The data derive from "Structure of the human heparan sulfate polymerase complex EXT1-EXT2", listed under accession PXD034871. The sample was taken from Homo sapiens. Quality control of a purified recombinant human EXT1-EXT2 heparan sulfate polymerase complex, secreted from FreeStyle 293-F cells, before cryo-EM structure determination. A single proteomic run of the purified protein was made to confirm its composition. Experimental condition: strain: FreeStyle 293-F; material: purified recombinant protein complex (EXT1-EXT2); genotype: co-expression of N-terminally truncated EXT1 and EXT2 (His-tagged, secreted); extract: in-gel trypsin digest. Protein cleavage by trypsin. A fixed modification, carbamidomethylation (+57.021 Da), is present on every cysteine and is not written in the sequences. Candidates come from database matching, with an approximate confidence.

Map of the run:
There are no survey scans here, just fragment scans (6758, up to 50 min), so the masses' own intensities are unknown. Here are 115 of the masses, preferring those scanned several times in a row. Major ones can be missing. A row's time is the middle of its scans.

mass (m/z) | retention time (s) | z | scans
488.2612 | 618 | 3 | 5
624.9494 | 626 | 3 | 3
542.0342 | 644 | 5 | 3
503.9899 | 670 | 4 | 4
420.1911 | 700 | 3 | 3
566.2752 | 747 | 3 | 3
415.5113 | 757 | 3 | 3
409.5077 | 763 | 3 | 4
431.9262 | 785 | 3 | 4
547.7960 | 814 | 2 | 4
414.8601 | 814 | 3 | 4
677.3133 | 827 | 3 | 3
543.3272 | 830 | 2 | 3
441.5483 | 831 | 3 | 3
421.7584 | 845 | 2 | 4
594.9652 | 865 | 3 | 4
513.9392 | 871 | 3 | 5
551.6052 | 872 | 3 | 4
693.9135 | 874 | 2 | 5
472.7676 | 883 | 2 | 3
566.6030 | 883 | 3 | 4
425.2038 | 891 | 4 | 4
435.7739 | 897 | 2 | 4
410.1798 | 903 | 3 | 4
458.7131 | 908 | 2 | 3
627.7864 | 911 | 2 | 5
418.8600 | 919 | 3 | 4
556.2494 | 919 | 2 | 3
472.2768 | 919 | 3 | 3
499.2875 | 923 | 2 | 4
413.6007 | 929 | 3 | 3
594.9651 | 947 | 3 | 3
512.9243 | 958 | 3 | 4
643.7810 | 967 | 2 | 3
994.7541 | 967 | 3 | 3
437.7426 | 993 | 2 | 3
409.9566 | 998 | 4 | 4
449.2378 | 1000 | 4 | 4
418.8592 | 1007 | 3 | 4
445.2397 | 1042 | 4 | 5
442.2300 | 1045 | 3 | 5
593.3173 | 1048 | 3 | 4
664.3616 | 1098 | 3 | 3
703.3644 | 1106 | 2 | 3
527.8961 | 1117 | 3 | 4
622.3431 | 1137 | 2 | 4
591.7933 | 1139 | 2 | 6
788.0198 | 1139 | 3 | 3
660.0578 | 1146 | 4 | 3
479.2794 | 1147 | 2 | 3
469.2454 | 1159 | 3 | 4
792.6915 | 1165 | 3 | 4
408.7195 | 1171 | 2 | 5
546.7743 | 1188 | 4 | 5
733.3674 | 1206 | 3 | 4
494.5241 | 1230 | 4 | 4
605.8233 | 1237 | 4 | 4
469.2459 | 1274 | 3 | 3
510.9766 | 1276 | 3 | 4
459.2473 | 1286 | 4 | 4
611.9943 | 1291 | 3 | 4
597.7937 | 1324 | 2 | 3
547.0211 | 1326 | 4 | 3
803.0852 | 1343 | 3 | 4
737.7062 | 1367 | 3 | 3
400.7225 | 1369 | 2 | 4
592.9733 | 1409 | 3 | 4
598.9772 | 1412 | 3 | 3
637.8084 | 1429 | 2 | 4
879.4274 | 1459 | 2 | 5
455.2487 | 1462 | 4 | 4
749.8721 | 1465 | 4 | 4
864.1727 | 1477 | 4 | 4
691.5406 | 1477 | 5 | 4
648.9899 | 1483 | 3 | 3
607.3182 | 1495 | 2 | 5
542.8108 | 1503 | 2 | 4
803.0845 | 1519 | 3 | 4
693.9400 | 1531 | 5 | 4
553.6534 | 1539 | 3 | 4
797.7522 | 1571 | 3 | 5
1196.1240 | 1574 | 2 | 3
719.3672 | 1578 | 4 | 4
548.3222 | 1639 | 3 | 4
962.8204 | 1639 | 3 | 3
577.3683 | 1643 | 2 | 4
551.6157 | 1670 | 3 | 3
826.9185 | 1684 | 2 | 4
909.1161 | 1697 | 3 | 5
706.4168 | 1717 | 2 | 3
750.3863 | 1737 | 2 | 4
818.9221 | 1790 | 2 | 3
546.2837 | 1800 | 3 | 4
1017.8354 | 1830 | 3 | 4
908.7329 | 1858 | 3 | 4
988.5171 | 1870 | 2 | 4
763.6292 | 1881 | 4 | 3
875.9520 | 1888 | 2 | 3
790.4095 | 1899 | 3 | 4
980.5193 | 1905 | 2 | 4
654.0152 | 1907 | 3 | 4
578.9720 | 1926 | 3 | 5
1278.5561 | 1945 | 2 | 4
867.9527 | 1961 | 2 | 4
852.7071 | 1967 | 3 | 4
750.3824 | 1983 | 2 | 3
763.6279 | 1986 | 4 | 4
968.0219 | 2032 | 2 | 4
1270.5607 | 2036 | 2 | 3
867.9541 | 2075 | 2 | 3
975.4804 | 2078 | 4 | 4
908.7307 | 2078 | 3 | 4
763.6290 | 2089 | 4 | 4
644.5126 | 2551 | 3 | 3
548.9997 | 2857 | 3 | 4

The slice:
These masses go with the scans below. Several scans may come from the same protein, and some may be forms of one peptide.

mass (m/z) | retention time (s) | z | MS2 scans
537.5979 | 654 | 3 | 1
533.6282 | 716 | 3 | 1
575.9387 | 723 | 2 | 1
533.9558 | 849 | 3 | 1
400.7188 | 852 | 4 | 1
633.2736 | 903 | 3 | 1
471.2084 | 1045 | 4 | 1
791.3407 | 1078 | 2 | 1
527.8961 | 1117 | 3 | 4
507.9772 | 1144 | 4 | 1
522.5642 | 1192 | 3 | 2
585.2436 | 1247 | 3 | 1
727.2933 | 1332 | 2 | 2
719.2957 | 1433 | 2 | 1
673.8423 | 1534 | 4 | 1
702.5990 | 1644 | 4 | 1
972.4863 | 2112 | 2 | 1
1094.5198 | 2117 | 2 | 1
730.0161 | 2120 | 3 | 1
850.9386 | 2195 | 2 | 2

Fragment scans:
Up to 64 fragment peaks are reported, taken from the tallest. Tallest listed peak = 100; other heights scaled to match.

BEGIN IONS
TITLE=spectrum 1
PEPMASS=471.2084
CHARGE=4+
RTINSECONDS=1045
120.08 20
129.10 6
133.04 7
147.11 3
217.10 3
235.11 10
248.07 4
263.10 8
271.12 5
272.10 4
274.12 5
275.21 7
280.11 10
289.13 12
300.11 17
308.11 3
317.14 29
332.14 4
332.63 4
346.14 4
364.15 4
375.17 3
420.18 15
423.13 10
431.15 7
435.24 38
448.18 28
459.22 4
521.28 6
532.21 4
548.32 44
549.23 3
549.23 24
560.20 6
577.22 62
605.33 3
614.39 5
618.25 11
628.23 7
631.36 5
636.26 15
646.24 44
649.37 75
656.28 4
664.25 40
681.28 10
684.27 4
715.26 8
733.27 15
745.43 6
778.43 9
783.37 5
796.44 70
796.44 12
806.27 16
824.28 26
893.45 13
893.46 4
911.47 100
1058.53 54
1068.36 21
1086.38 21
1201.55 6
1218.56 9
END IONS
Matched peaks:
120.08: immonium F
129.10: y_1-18
133.04: a_1
147.11: y_1
235.11: int. FD-28
248.07: int. SC
263.10: int. FD
274.12: int. LC
275.21: y_2
280.11: b_4-18^2+
289.13: int. CK
300.11: b_2-17
308.11: int. CF
317.14: b_2
332.63: b_5^2+
346.14: int. DFT-18
364.15: int. DFT
375.17: int. TLC
420.18: a_3
423.13: int. CFD
431.15: b_3-17
435.24: y_3
448.18: b_3
548.32: y_4
549.23: a_4
560.20: b_4-17
577.22: b_4
631.36: y_5-18
636.26: a_5
646.24: b_5-18
649.37: y_5
664.25: b_5
778.43: y_6-18
796.44: y_6
806.27: b_6-18
824.28: b_6
893.45: y_7-18
911.47: y_7
1058.53: y_8
1068.36: b_8-18
1086.38: b_8
1201.55: y_9-17
1218.56: y_9
Peptide: CRMESCFDFTLCKK
Estimated probability: 0.99

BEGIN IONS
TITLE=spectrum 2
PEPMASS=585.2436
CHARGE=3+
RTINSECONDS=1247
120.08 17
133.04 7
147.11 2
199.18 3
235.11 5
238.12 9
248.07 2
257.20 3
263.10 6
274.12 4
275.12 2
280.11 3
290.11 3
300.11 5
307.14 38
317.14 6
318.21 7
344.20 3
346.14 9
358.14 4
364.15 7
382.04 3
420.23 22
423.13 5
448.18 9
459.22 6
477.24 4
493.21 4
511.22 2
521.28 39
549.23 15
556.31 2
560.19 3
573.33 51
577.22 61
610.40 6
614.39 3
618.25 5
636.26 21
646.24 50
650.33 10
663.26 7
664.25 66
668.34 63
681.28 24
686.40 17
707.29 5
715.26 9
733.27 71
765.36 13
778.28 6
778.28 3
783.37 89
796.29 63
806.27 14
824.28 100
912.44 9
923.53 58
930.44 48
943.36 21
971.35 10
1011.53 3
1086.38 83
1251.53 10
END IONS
Against scan 1, this peptide measures about 128.10 Da lighter. Recurring here: scan 1's b_2, b_3, b_4, b_5, b_6, b_8 and y_1. Shifted by that mass: that scan's y_3 to 307.14 (y_2 here), y_4 to 420.23 (y_3 here), y_5 to 521.28 (y_4 here), y_6 to 668.34 (y_5 here), y_7 to 783.37 (y_6 here).
Matched peaks:
120.08: immonium F
133.04: a_1
147.11: y_1
235.11: int. FD-28
248.07: int. SC
263.10: int. FD
274.12: int. LC
280.11: b_4-18^2+
290.11: y_2-17
300.11: b_2-17
307.14: y_2
317.14: b_2
346.14: int. DFT-18
364.15: int. DFT
420.23: y_3
423.13: int. CFD
448.18: b_3
477.24: int. DFTL
511.22: int. FDFT
521.28: y_4
549.23: a_4
560.19: b_4-17
577.22: b_4
636.26: a_5
646.24: b_5-18
650.33: y_5-18
664.25: b_5
668.34: y_5
765.36: y_6-18
783.37: y_6
796.29: a_6
806.27: b_6-18
824.28: b_6
930.44: y_7
943.36: a_7
971.35: b_7
1086.38: b_8
Peptide: CRMESCFDFTLCK
Estimated probability: 0.99

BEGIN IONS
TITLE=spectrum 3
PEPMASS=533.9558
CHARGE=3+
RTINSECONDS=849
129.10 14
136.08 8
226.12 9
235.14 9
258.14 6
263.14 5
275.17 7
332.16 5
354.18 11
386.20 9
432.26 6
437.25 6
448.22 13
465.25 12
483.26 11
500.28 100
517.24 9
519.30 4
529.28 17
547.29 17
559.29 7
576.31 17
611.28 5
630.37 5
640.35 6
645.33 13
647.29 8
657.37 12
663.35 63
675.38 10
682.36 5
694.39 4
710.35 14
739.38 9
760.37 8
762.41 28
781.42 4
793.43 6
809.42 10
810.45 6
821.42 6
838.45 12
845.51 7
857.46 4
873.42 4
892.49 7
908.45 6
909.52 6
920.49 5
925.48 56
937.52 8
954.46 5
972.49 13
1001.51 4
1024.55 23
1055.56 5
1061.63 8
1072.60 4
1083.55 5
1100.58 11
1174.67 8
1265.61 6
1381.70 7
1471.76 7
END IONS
Matched peaks:
129.10: y_1-18
136.08: immonium Y
226.12: b_2-18
235.14: int. VY-28
258.14: y_2-17
263.14: int. VY
275.17: y_2
354.18: int. PQQ
386.20: y_3-17
432.26: int. GFKV
448.22: b_4
483.26: y_4-17
500.28: y_4
517.24: int. YPQQ
559.29: b_5-17
576.31: b_5
657.37: b_6-18
663.35: y_5
675.38: b_6
762.41: y_6
810.45: a_7
821.42: b_7-17
838.45: b_7
908.45: y_7-17
909.52: a_8
920.49: b_8-17
925.48: y_7
937.52: b_8
1024.55: y_8
1083.55: b_9-17
1100.58: b_9
1471.76: y_12
Peptide: KN(deam)GFKVYVYPQQK
Estimated probability: 0.90

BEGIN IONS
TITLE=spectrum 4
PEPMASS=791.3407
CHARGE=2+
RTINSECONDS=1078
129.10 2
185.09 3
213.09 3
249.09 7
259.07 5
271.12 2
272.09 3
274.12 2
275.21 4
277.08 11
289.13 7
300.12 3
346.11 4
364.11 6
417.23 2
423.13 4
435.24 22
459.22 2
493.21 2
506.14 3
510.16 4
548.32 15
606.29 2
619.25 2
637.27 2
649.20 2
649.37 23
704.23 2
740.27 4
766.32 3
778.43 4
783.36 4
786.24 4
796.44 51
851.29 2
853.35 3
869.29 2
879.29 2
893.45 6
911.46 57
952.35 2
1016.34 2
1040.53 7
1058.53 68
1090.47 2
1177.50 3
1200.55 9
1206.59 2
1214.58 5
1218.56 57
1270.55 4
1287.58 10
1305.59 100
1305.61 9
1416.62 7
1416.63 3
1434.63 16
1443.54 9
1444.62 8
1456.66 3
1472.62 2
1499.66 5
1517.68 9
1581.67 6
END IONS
Compared with scan 1, the neutral mass is about 300.14 Da lighter. Shared peaks include scan 1's y_2, y_3, y_4, y_5, y_6, y_7, y_8 and y_9. Shifted by that mass: that scan's b_4 to 277.08 (b_2 here), b_5 to 364.11 (b_3 here), b_8 to 786.24 (b_6 here).
Matched peaks:
129.10: y_1-18
213.09: b_2-64
249.09: a_2
259.07: b_2-18
274.12: int. LC
275.21: y_2
277.08: b_2
289.13: int. CK
300.12: b_3-64
364.11: b_3
417.23: y_3-18
423.13: int. CFD
435.24: y_3
510.16: int. SCFD
548.32: y_4
649.37: y_5
778.43: y_6-18
786.24: b_6
796.44: y_6
893.45: y_7-18
911.46: y_7
1040.53: y_8-18
1058.53: y_8
1200.55: y_9-18
1218.56: y_9
1287.58: y_10-18
1305.59: y_10
1416.63: y_11-18
1434.63: y_11
1581.67: p
Peptide: M(ox)ESCFDFTLCKK
Estimated probability: 0.99

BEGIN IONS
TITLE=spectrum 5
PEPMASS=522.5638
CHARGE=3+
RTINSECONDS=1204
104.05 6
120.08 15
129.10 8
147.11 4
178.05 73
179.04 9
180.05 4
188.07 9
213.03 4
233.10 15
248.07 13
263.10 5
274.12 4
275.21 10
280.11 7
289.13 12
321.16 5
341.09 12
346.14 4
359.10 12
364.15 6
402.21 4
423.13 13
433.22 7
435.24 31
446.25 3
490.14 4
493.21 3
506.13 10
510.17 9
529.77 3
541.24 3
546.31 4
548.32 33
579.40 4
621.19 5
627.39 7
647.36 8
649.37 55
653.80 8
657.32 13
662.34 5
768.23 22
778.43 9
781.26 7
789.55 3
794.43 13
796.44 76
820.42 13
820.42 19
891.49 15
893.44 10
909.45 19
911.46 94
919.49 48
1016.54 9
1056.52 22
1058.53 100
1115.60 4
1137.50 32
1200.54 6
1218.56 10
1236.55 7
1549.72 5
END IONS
Against scan 4, the neutral mass is about 16.00 Da lighter. Recurring here: that scan's y_2, y_3, y_4, y_5, y_6, y_7, y_8 and y_9.
Matched peaks:
104.05: immonium M
120.08: immonium F
129.10: y_1-18
147.11: y_1
233.10: a_2
248.07: int. SC
263.10: int. FD
274.12: int. LC
275.21: y_2
289.13: int. CK
346.14: int. DFT-18
364.15: int. DFT
402.21: int. LCK
423.13: int. CFD
435.24: y_3
490.14: b_4-18
510.17: int. SCFD
529.77: y_8^2+
548.32: y_4
649.37: y_5
778.43: y_6-18
796.44: y_6
911.46: y_7
1058.53: y_8
1218.56: y_9
Peptide: MESCFDFTLCKK
Estimated probability: 0.99

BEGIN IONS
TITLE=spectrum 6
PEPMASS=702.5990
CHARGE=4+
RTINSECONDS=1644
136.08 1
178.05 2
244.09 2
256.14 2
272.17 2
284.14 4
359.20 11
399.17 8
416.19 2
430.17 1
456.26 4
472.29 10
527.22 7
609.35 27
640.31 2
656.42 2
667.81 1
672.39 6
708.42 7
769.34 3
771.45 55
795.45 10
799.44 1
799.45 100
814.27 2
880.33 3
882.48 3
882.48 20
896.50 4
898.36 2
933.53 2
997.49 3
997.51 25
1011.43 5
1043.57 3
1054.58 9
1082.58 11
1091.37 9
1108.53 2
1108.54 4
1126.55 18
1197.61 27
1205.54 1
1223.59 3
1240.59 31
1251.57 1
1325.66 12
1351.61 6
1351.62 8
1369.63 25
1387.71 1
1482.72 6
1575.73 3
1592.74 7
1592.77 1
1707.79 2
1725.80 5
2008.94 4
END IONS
Matched peaks:
244.09: int. DQ
256.14: int. PW-28
272.17: y_2
284.14: int. PW
359.20: y_3
399.17: int. PWD
430.17: int. WDQ
456.26: b_4
472.29: y_4
527.22: int. PWDQ
609.35: y_5
640.31: int. PWDQL
708.42: y_6
771.45: a_7
795.45: y_7
799.45: b_7
882.48: y_8
896.50: b_8
997.51: y_9
1054.58: a_9
1082.58: b_9
1108.54: y_10-18
1126.55: y_10
1197.61: b_10
1240.59: y_11
1325.66: b_11
1351.62: y_12-18
1369.63: y_12
1482.72: y_13
1592.77: y_14-18
1707.79: y_15-18
1725.80: y_15
2008.94: y_17
Peptide: DALRPFVPWDQLENEDSSVHISPR
Estimated probability: 0.99

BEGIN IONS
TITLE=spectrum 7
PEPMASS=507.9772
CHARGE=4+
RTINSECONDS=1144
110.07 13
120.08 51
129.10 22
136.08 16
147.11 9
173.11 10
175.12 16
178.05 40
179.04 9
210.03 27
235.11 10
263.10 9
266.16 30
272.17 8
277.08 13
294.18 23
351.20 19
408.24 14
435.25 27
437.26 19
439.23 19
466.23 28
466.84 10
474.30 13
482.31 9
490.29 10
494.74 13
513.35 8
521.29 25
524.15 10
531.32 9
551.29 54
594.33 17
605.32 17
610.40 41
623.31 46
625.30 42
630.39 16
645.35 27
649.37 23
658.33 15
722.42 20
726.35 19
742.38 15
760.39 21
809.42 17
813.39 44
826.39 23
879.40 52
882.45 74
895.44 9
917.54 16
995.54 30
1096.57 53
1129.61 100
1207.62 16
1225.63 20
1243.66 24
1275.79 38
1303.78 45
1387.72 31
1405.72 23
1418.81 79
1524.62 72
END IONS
Compared with scan 4, this peptide measures about 447.21 Da heavier. The peaks in common include that scan's b_2. Moved by the same mass: that scan's y_2 to 722.42 (y_6 here), y_3 to 882.45 (y_7 here), y_4 to 995.54 (y_8 here), y_5 to 1096.57 (y_9 here), y_6 to 1243.66 (y_10 here).
Matched peaks:
120.08: immonium F
129.10: y_1-18
147.11: y_1
277.08: b_2
294.18: y_2
351.20: y_3
466.23: y_4
524.15: b_4
594.33: y_5
722.42: y_6
882.45: y_7
995.54: y_8
1096.57: y_9
1225.63: y_10-18
1243.66: y_10
Peptide: M(ox)ESCFDFTLCKKN(deam)GFK
Estimated probability: 0.99

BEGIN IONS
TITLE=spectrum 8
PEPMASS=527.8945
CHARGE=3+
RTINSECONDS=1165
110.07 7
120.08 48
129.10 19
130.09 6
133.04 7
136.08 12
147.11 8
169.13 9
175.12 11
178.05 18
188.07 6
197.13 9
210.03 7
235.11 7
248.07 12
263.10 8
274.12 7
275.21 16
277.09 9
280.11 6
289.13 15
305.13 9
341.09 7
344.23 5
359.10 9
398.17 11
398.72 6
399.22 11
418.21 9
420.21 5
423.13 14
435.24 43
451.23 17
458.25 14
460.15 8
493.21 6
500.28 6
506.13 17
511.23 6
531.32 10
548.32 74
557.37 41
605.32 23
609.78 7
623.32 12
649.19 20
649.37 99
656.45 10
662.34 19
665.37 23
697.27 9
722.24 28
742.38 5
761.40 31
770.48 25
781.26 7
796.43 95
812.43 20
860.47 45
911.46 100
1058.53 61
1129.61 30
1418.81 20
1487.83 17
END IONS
Same neutral mass as scan 4, in a different charge state. Recurring here: that scan's b_2, y_2, y_3, y_4, y_5, y_6, y_7 and y_8.
Matched peaks:
120.08: immonium F
129.10: y_1-18
130.09: y_1-17
133.04: immonium C(cam)
147.11: y_1
235.11: int. FD-28
248.07: int. SC
263.10: int. FD
274.12: int. LC
275.21: y_2
277.09: b_2
289.13: int. CK
398.72: y_6^2+
418.21: y_3-17
423.13: int. CFD
435.24: y_3
460.15: b_4-64
506.13: b_4-18
548.32: y_4
609.78: y_9^2+
649.37: y_5
722.24: b_6-64
796.43: y_6
911.46: y_7
1058.53: y_8
Peptide: M(ox)ESCFDFTLCKK
Estimated probability: 0.99

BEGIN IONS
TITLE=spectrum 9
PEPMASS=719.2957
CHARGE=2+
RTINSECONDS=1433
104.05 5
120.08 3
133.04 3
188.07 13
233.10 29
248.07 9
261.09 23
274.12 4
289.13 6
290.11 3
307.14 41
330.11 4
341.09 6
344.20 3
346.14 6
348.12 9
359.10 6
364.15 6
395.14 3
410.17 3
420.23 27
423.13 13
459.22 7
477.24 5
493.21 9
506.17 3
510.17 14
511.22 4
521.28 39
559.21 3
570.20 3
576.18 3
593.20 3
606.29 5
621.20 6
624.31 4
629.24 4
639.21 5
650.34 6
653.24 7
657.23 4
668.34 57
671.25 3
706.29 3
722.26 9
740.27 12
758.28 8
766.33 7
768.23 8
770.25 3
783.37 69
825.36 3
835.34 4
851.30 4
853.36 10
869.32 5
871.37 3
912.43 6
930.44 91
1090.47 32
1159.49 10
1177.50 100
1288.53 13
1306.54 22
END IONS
Relative to scan 5, the neutral mass is about 128.09 Da lighter. Moved by the same mass: that scan's y_3 to 307.14 (y_2 here), y_4 to 420.23 (y_3 here), y_5 to 521.28 (y_4 here), y_6 to 668.34 (y_5 here), y_7 to 783.37 (y_6 here).
Matched peaks:
104.05: immonium M
120.08: immonium F
133.04: immonium C(cam)
233.10: a_2
248.07: int. SC
261.09: b_2
274.12: int. LC
289.13: y_2-18
290.11: y_2-17
307.14: y_2
330.11: b_3-18
346.14: int. DFT-18
348.12: b_3
364.15: int. DFT
395.14: int. SCF
410.17: int. FDF
420.23: y_3
423.13: int. CFD
477.24: int. DFTL
510.17: int. SCFD
521.28: y_4
570.20: int. CFDF
650.34: y_5-18
668.34: y_5
770.25: b_6
783.37: y_6
912.43: y_7-18
930.44: y_7
1090.47: y_8
1159.49: y_9-18
1177.50: y_9
1288.53: y_10-18
1306.54: y_10
Peptide: MESCFDFTLCK
Estimated probability: 0.99

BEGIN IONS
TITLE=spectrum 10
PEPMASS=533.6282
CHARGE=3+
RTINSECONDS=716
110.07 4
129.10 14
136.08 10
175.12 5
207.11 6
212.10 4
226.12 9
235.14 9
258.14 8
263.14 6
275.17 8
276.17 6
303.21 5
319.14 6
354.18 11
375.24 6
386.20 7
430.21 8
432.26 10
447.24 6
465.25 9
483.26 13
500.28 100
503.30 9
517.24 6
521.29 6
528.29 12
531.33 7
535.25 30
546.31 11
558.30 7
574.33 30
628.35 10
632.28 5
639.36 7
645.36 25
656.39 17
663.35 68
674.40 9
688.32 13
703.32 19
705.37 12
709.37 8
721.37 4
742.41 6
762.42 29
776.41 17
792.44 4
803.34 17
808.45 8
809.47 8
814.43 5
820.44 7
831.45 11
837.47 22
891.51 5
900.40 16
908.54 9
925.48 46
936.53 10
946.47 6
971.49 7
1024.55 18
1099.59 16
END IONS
Relative to scan 3, this peptide measures about 0.98 Da lighter. Shared peaks include scan 3's y_2, y_4, y_5, y_6, y_7 and y_8. Shifted by that mass: that scan's b_4 to 447.24, b_6 to 674.40, b_7 to 837.47, b_8 to 936.53, b_9 to 1099.59.
Matched peaks:
129.10: y_1-18
136.08: immonium Y
226.12: b_2-17
235.14: int. VY-28
258.14: y_2-17
263.14: int. VY
275.17: y_2
319.14: int. NGF
354.18: int. PQQ
386.20: y_3-17
430.21: b_4-17
432.26: int. GFKV
447.24: b_4
483.26: y_4-17
500.28: y_4
517.24: int. YPQQ
558.30: b_5-17
656.39: b_6-18
663.35: y_5
674.40: b_6
762.42: y_6
809.47: a_7
820.44: b_7-17
837.47: b_7
908.54: a_8
925.48: y_7
936.53: b_8
1024.55: y_8
1099.59: b_9
Peptide: KNGFKVYVYPQQK
Estimated probability: 0.99

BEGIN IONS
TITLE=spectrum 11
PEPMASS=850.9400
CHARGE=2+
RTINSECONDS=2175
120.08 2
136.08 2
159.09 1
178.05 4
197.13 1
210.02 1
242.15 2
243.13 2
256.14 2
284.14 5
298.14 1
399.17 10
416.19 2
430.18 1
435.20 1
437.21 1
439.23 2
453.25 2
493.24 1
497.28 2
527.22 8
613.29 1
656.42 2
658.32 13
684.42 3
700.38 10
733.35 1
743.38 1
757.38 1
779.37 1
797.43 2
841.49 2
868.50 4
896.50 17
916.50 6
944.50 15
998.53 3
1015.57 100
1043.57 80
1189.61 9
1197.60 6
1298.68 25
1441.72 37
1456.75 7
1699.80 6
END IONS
Matched peaks:
120.08: immonium F
159.09: immonium W
197.13: int. VP
242.15: y_2-18
243.13: y_2-17
256.14: int. PW-28
284.14: int. PW
399.17: int. PWD
527.22: int. PWDQ
658.32: y_5
700.38: b_6
757.38: y_6
797.43: b_7
916.50: a_8
944.50: b_8
1015.57: a_9
1043.57: b_9
1441.72: b_12
1456.75: y_12
Peptide: FPDALRPFVPWDQL
Estimated probability: 0.90

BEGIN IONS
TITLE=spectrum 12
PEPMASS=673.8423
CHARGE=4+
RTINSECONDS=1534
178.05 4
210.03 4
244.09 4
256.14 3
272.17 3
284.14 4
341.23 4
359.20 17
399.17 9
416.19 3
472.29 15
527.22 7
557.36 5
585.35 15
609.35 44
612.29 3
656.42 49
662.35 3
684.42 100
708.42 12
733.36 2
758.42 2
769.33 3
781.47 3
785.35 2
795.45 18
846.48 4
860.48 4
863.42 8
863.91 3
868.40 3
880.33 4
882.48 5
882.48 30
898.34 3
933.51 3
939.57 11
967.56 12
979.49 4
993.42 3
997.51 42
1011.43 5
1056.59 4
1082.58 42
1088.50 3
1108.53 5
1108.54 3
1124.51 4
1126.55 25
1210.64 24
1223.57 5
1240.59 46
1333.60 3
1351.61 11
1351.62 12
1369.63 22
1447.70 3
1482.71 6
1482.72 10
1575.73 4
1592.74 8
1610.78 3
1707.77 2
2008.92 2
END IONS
Compared with scan 6, the neutral mass is about 115.03 Da lighter. Recurring here: scan 6's y_7, y_8, y_9, y_10, y_11, y_12, y_13 and y_17. Shifted by that mass: that scan's b_4 to 341.23 (b_3 here), b_7 to 684.42 (b_6 here), b_8 to 781.47 (b_7 here), b_9 to 967.56 (b_8 here), b_10 to 1082.58 (b_9 here).
Matched peaks:
244.09: int. DQ
256.14: int. PW-28
272.17: y_2
284.14: int. PW
341.23: b_3
359.20: y_3
399.17: int. PWD
472.29: y_4
527.22: int. PWDQ
557.36: a_5
585.35: b_5
609.35: y_5
612.29: y_11-17^2+
656.42: a_6
684.42: b_6
708.42: y_6
781.47: b_7
795.45: y_7
882.48: y_8
967.56: b_8
979.49: y_9-18
997.51: y_9
1082.58: b_9
1108.54: y_10-18
1126.55: y_10
1210.64: b_10
1223.57: y_11-17
1240.59: y_11
1351.62: y_12-18
1369.63: y_12
1482.72: y_13
1610.78: y_14
2008.92: y_17
Peptide: ALRPFVPWDQLENEDSSVHISPR
Estimated probability: 0.99

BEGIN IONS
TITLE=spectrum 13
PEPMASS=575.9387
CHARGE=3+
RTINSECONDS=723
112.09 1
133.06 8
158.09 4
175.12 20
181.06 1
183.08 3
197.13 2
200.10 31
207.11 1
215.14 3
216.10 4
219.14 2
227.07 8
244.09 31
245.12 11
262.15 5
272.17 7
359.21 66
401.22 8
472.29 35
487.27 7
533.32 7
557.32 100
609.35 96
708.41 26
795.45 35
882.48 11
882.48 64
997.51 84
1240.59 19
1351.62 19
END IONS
Against scan 12, this peptide measures about 966.55 Da lighter. Recurring here: that scan's y_3, y_4, y_5, y_6, y_7, y_8, y_9 and y_11. Shifted by that mass: scan 12's b_10 to 244.09 (b_2 here).
Matched peaks:
112.09: immonium R-17
158.09: y_1-17
175.12: y_1
216.10: a_2
227.07: b_2-17
244.09: b_2
272.17: y_2
359.21: y_3
472.29: y_4
609.35: y_5
708.41: y_6
795.45: y_7
882.48: y_8
997.51: y_9
1240.59: y_11
1351.62: y_12-18
Peptide: DQLENEDSSVHISPR
Estimated probability: 0.99

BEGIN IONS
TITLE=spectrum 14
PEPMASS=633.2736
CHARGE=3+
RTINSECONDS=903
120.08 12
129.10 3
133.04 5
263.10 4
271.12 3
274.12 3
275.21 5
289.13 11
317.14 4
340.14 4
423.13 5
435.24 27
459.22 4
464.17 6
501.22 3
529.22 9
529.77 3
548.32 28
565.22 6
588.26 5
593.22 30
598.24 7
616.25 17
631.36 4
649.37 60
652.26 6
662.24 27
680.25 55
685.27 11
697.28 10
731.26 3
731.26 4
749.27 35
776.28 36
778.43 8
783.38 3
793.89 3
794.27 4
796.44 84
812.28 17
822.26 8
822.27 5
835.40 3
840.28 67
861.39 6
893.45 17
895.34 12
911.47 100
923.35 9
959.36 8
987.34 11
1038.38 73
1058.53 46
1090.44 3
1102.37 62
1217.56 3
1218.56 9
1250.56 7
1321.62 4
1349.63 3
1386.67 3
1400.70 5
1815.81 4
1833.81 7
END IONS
Compared with scan 1, the neutral mass is about 15.99 Da heavier. The peaks in common include that scan's y_2, y_3, y_4, y_5, y_6, y_7, y_8 and y_9. Moved by the same mass: that scan's b_3 to 464.17, b_4 to 593.22, b_5 to 680.25, b_6 to 840.28, b_8 to 1102.37.
Matched peaks:
120.08: immonium F
129.10: y_1-18
133.04: a_1
263.10: int. FD
274.12: int. LC
275.21: y_2
289.13: int. CK
317.14: b_2
423.13: int. CFD
435.24: y_3
464.17: b_3
529.22: b_4-64
529.77: y_8^2+
548.32: y_4
565.22: a_4
593.22: b_4
616.25: b_5-64
631.36: y_5-18
649.37: y_5
652.26: a_5
662.24: b_5-18
680.25: b_5
776.28: b_6-64
778.43: y_6-18
796.44: y_6
812.28: a_6
822.27: b_6-18
840.28: b_6
893.45: y_7-18
911.47: y_7
923.35: b_7-64
959.36: a_7
987.34: b_7
1038.38: b_8-64
1058.53: y_8
1102.37: b_8
1218.56: y_9
Peptide: CRM(ox)ESCFDFTLCKK
Estimated probability: 0.99

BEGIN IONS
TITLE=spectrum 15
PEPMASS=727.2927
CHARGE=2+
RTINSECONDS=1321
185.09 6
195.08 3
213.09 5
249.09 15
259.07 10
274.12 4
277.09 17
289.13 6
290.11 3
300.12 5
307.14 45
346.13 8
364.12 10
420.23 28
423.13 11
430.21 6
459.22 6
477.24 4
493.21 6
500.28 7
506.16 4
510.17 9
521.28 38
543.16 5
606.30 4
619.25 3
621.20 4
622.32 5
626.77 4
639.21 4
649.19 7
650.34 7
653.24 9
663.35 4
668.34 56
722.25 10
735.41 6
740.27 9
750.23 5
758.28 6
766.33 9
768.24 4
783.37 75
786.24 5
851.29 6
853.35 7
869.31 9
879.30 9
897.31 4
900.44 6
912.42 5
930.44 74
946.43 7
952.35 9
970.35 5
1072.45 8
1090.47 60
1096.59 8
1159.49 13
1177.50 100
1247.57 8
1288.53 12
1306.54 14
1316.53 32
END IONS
Compared with scan 9, the neutral mass is about 15.99 Da heavier. Recurring here: scan 9's y_3, y_4, y_5, y_6, y_7, y_8, y_9 and y_10. Moved by the same mass: that scan's b_2 to 277.09, b_6 to 786.24.
Matched peaks:
213.09: b_2-64
249.09: a_2
259.07: b_2-18
274.12: int. LC
277.09: b_2
289.13: y_2-18
290.11: y_2-17
300.12: b_3-64
307.14: y_2
420.23: y_3
423.13: int. CFD
477.24: int. DFTL
510.17: int. SCFD
521.28: y_4
650.34: y_5-18
668.34: y_5
768.24: b_6-18
783.37: y_6
786.24: b_6
869.31: b_7-64
912.42: y_7-18
930.44: y_7
1090.47: y_8
1159.49: y_9-18
1177.50: y_9
1288.53: y_10-18
1306.54: y_10
Peptide: M(ox)ESCFDFTLCK
Estimated probability: 0.99

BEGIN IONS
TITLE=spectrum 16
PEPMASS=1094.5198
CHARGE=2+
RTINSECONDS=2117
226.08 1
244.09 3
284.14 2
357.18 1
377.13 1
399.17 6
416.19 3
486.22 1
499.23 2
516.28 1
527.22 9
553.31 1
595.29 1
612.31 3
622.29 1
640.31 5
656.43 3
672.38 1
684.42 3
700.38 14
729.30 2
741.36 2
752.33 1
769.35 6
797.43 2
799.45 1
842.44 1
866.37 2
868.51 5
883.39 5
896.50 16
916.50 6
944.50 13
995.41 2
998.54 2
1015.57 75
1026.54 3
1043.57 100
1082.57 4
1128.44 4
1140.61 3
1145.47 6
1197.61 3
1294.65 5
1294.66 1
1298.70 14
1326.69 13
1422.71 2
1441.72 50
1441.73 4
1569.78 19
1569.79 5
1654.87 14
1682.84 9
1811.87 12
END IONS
Relative to scan 11, the neutral mass is about 487.16 Da heavier. Shared peaks include that scan's b_6, b_7, b_8, b_9 and b_12. Moved by the same mass: scan 11's y_5 to 1145.47 (y_9 here).
Matched peaks:
244.09: int. DQ
284.14: int. PW
357.18: int. DQL
377.13: y_3
399.17: int. PWD
486.22: int. DQLE
527.22: int. PWDQ
553.31: int. PDALR
640.31: int. PWDQL
672.38: a_6
700.38: b_6
729.30: y_6-18
797.43: b_7
916.50: a_8
944.50: b_8
1015.57: a_9
1026.54: b_9-17
1043.57: b_9
1128.44: y_9-17
1140.61: b_10
1145.47: y_9
1298.70: a_11
1326.69: b_11
1441.73: b_12
1569.78: b_13
1811.87: y_15-17
Peptide: FPDALRPFVPWDQLENED
Estimated probability: 0.99

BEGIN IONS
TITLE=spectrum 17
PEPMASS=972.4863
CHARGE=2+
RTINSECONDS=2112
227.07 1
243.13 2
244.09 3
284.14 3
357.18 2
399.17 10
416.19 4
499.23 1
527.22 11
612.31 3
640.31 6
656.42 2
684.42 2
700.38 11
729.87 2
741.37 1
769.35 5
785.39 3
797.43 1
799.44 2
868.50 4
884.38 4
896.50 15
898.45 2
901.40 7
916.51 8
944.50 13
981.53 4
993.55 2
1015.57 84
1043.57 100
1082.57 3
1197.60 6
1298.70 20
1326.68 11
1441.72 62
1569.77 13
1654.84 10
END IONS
Compared with scan 11, this peptide measures about 243.09 Da heavier. The peaks in common include that scan's b_6, b_7, b_8, b_9 and b_12. Shifted by that mass: that scan's y_5 to 901.40 (y_7 here).
Matched peaks:
243.13: int. LE
244.09: y_2-18
284.14: int. PW
357.18: y_3-18
399.17: int. PWD
527.22: int. PWDQ
640.31: int. PWDQL
700.38: b_6
769.35: int. PWDQLE
785.39: b_13^2+
797.43: b_7
884.38: y_7-17
901.40: y_7
916.51: a_8
944.50: b_8
1015.57: a_9
1043.57: b_9
1298.70: a_11
1326.68: b_11
1441.72: b_12
1569.77: b_13
Peptide: FPDALRPFVPWDQLEN
Estimated probability: 0.90

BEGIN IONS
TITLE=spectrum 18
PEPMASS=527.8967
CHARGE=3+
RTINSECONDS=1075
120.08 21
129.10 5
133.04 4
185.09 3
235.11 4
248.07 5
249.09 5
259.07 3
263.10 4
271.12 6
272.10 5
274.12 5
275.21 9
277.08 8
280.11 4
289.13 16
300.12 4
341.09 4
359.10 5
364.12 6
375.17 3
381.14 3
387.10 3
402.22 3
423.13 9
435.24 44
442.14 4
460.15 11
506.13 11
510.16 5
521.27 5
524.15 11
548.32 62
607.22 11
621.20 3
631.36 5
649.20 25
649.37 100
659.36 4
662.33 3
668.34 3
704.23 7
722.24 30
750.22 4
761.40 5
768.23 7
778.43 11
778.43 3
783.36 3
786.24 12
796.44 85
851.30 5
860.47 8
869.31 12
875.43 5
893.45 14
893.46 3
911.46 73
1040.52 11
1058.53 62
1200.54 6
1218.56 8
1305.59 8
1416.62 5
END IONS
Same neutral mass as scan 4, in a different charge state and at about the same time. The peaks in common include that scan's y_3, y_4, y_5, y_6, y_7, y_8, y_9 and y_10.
Matched peaks:
120.08: immonium F
129.10: y_1-18
133.04: immonium C(cam)
235.11: int. FD-28
248.07: int. SC
249.09: a_2
259.07: b_2-18
263.10: int. FD
274.12: int. LC
275.21: y_2
277.08: b_2
289.13: int. CK
300.12: b_3-64
364.12: b_3
375.17: int. TLC
402.22: int. LCK
423.13: int. CFD
435.24: y_3
460.15: b_4-64
506.13: b_4-18
510.16: int. SCFD
524.15: b_4
548.32: y_4
607.22: b_5-64
631.36: y_5-18
649.37: y_5
722.24: b_6-64
768.23: b_6-18
778.43: y_6-18
786.24: b_6
796.44: y_6
869.31: b_7-64
893.45: y_7-18
911.46: y_7
1040.52: y_8-18
1058.53: y_8
1200.54: y_9-18
1218.56: y_9
1305.59: y_10
1416.62: y_11-18
Peptide: M(ox)ESCFDFTLCKK
Estimated probability: 0.99

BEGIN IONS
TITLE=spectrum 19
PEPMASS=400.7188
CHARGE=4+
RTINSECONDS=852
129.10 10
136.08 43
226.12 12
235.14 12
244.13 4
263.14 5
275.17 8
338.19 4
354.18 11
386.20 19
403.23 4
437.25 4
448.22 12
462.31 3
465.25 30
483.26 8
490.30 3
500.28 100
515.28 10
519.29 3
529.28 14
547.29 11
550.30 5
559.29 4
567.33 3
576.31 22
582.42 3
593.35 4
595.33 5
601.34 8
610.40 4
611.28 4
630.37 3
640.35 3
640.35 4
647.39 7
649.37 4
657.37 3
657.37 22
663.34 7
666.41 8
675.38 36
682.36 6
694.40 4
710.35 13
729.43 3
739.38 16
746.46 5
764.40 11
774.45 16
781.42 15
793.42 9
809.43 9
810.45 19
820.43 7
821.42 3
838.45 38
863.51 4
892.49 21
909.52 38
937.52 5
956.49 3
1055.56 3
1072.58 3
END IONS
The same neutral mass as scan 3, in a different charge state and at about the same time. The peaks in common include that scan's b_4, b_5, b_6, b_7, b_8, y_2, y_4 and y_5.
Matched peaks:
129.10: y_1-18
136.08: immonium Y
226.12: b_2-18
235.14: int. VY-28
244.13: b_2
263.14: int. VY
275.17: y_2
354.18: int. PQQ
386.20: y_3-17
403.23: y_3
448.22: b_4
483.26: y_4-17
490.30: int. KVYV
500.28: y_4
559.29: b_5-17
576.31: b_5
647.39: a_6
657.37: b_6-18
663.34: y_5
675.38: b_6
810.45: a_7
820.43: b_7-18
821.42: b_7-17
838.45: b_7
909.52: a_8
937.52: b_8
Peptide: KN(deam)GFKVYVYPQQK
Estimated probability: 0.98

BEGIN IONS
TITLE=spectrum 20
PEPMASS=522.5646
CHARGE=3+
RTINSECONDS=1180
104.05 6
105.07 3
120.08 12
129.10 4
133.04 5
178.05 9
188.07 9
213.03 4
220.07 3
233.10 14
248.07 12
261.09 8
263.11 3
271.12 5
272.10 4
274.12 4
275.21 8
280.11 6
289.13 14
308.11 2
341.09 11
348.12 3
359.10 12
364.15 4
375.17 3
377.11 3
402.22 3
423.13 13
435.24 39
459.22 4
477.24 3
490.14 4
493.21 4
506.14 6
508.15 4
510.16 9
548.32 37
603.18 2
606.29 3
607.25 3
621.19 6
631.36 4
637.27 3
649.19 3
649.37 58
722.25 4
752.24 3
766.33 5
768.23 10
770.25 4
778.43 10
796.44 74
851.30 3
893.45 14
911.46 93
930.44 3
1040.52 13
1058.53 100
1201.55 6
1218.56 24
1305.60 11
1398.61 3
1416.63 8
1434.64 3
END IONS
The same precursor as scan 5 and at about the same time. The peaks in common include that scan's y_2, y_3, y_4, y_5, y_6, y_7, y_8 and y_9.
Matched peaks:
104.05: immonium M
120.08: immonium F
129.10: y_1-18
133.04: immonium C(cam)
220.07: int. SC-28
233.10: a_2
248.07: int. SC
261.09: b_2
274.12: int. LC
275.21: y_2
280.11: int. CF-28
289.13: int. CK
308.11: int. CF
348.12: b_3
359.10: int. ESC-18
364.15: int. DFT
375.17: int. TLC
377.11: int. ESC
402.22: int. LCK
423.13: int. CFD
435.24: y_3
477.24: int. DFTL
490.14: b_4-18
508.15: b_4
510.16: int. SCFD
548.32: y_4
631.36: y_5-18
649.37: y_5
752.24: b_6-18
770.25: b_6
778.43: y_6-18
796.44: y_6
893.45: y_7-18
911.46: y_7
1040.52: y_8-18
1058.53: y_8
1201.55: y_9-17
1218.56: y_9
1305.60: y_10
1416.63: y_11-18
1434.64: y_11
Peptide: MESCFDFTLCKK
Estimated probability: 0.99

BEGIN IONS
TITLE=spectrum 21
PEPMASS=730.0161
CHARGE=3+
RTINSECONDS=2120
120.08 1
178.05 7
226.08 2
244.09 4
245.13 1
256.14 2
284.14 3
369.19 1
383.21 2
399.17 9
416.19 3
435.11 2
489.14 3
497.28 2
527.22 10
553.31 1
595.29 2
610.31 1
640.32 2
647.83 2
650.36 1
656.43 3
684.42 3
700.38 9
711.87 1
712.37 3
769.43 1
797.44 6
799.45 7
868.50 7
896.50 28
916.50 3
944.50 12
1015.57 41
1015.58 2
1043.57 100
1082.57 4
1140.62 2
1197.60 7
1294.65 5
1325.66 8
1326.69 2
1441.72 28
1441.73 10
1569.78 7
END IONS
Same neutral mass as scan 16, at another charge and at about the same time. Shared peaks include that scan's b_6, b_7, b_8, b_9, b_10, b_11, b_12 and b_13.
Matched peaks:
120.08: immonium F
244.09: int. DQ
245.13: b_2
256.14: int. PW-28
284.14: int. PW
383.21: int. VPW
399.17: int. PWD
489.14: y_4-17
527.22: int. PWDQ
553.31: int. PDALR
700.38: b_6
769.43: a_7
797.44: b_7
916.50: a_8
944.50: b_8
1015.57: a_9
1043.57: b_9
1140.62: b_10
1326.69: b_11
1441.73: b_12
1569.78: b_13
Peptide: FPDALRPFVPWDQLENED
Estimated probability: 0.99

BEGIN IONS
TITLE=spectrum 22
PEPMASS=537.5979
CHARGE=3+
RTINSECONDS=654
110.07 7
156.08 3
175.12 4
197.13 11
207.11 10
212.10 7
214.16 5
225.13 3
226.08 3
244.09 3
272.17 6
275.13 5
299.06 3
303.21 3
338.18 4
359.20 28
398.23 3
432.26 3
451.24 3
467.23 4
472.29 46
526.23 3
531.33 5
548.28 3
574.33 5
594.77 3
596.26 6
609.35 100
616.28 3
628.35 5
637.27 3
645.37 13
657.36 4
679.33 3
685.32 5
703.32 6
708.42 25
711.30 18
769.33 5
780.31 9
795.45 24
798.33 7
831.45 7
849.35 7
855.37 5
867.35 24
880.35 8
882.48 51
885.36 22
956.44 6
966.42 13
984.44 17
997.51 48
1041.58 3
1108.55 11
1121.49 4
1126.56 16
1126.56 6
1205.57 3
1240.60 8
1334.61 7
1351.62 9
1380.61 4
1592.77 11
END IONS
Relative to scan 13, the neutral mass is about 115.02 Da lighter. Recurring here: that scan's y_3, y_4, y_5, y_6, y_7, y_8, y_9 and y_11.
Matched peaks:
110.07: immonium H
175.12: y_1
214.16: a_2
225.13: b_2-17
226.08: int. EN-18
244.09: int. EN
272.17: y_2
338.18: int. HIS
359.20: y_3
398.23: y_7^2+
467.23: b_4-18
472.29: y_4
596.26: b_5-18
609.35: y_5
685.32: y_12^2+
708.42: y_6
711.30: b_6-18
795.45: y_7
798.33: b_7-18
882.48: y_8
885.36: b_8-18
984.44: b_9-18
997.51: y_9
1108.55: y_10-18
1121.49: b_10-18
1126.56: y_10
1240.60: y_11
1351.62: y_12-18
Peptide: QLENEDSSVHISPR
Estimated probability: 0.99

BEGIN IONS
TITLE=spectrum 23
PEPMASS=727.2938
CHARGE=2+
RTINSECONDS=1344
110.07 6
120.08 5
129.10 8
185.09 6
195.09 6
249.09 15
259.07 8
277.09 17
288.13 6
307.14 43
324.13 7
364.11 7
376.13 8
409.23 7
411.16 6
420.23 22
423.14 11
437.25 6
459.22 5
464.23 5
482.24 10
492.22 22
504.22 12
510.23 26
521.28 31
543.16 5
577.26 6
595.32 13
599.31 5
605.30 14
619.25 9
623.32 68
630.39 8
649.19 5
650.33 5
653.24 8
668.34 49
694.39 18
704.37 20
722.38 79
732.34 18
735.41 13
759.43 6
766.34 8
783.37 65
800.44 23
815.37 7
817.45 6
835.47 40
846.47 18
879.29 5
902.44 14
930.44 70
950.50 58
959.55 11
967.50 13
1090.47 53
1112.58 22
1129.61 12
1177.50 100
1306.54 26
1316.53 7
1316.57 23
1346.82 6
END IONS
Same precursor as scan 15 and at about the same time. Shared peaks include scan 15's y_3, y_4, y_5, y_6, y_7, y_8, y_9 and y_10.
Matched peaks:
120.08: immonium F
129.10: y_1-18
249.09: a_2
259.07: b_2-18
277.09: b_2
307.14: y_2
364.11: b_3
420.23: y_3
423.14: int. CFD
521.28: y_4
650.33: y_5-18
668.34: y_5
766.34: y_6-17
783.37: y_6
930.44: y_7
1090.47: y_8
1177.50: y_9
1306.54: y_10
Peptide: M(ox)ESCFDFTLCK
Estimated probability: 0.99

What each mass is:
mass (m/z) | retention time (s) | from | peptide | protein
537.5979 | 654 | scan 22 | QLENEDSSVHISPR | EXT1
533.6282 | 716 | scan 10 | KNGFKVYVYPQQK | EXT1
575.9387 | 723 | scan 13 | DQLENEDSSVHISPR | EXT1
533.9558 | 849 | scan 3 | KN(deam)GFKVYVYPQQK | EXT1
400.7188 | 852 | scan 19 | KN(deam)GFKVYVYPQQK | EXT1
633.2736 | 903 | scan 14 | CRM(ox)ESCFDFTLCKK | EXT1
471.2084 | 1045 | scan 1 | CRMESCFDFTLCKK | EXT1
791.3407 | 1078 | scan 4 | M(ox)ESCFDFTLCKK | EXT1
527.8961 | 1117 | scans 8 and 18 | M(ox)ESCFDFTLCKK | EXT1
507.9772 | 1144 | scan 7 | M(ox)ESCFDFTLCKKN(deam)GFK | EXT1
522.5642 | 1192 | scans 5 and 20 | MESCFDFTLCKK | EXT1
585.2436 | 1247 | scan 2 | CRMESCFDFTLCK | EXT1
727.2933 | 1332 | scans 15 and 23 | M(ox)ESCFDFTLCK | EXT1
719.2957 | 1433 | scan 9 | MESCFDFTLCK | EXT1
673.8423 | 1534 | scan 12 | ALRPFVPWDQLENEDSSVHISPR | EXT1
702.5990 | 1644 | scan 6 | DALRPFVPWDQLENEDSSVHISPR | EXT1
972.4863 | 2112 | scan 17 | FPDALRPFVPWDQLEN | EXT1
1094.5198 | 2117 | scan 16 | FPDALRPFVPWDQLENED | EXT1
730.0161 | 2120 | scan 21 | FPDALRPFVPWDQLENED | EXT1
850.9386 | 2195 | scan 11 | FPDALRPFVPWDQL | EXT1

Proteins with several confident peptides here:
- Scans 1, 2, 3, 4, 5, 6, 7, 8, 9, 10, 11, 12, 13, 14, 15, 16, 17, 18, 19, 20, 21, 22 and 23: 13 peptides of Exostosin-1 (EXT1, Q16394). These scans cover residues 58-83 and 98-123 of its 746 residues.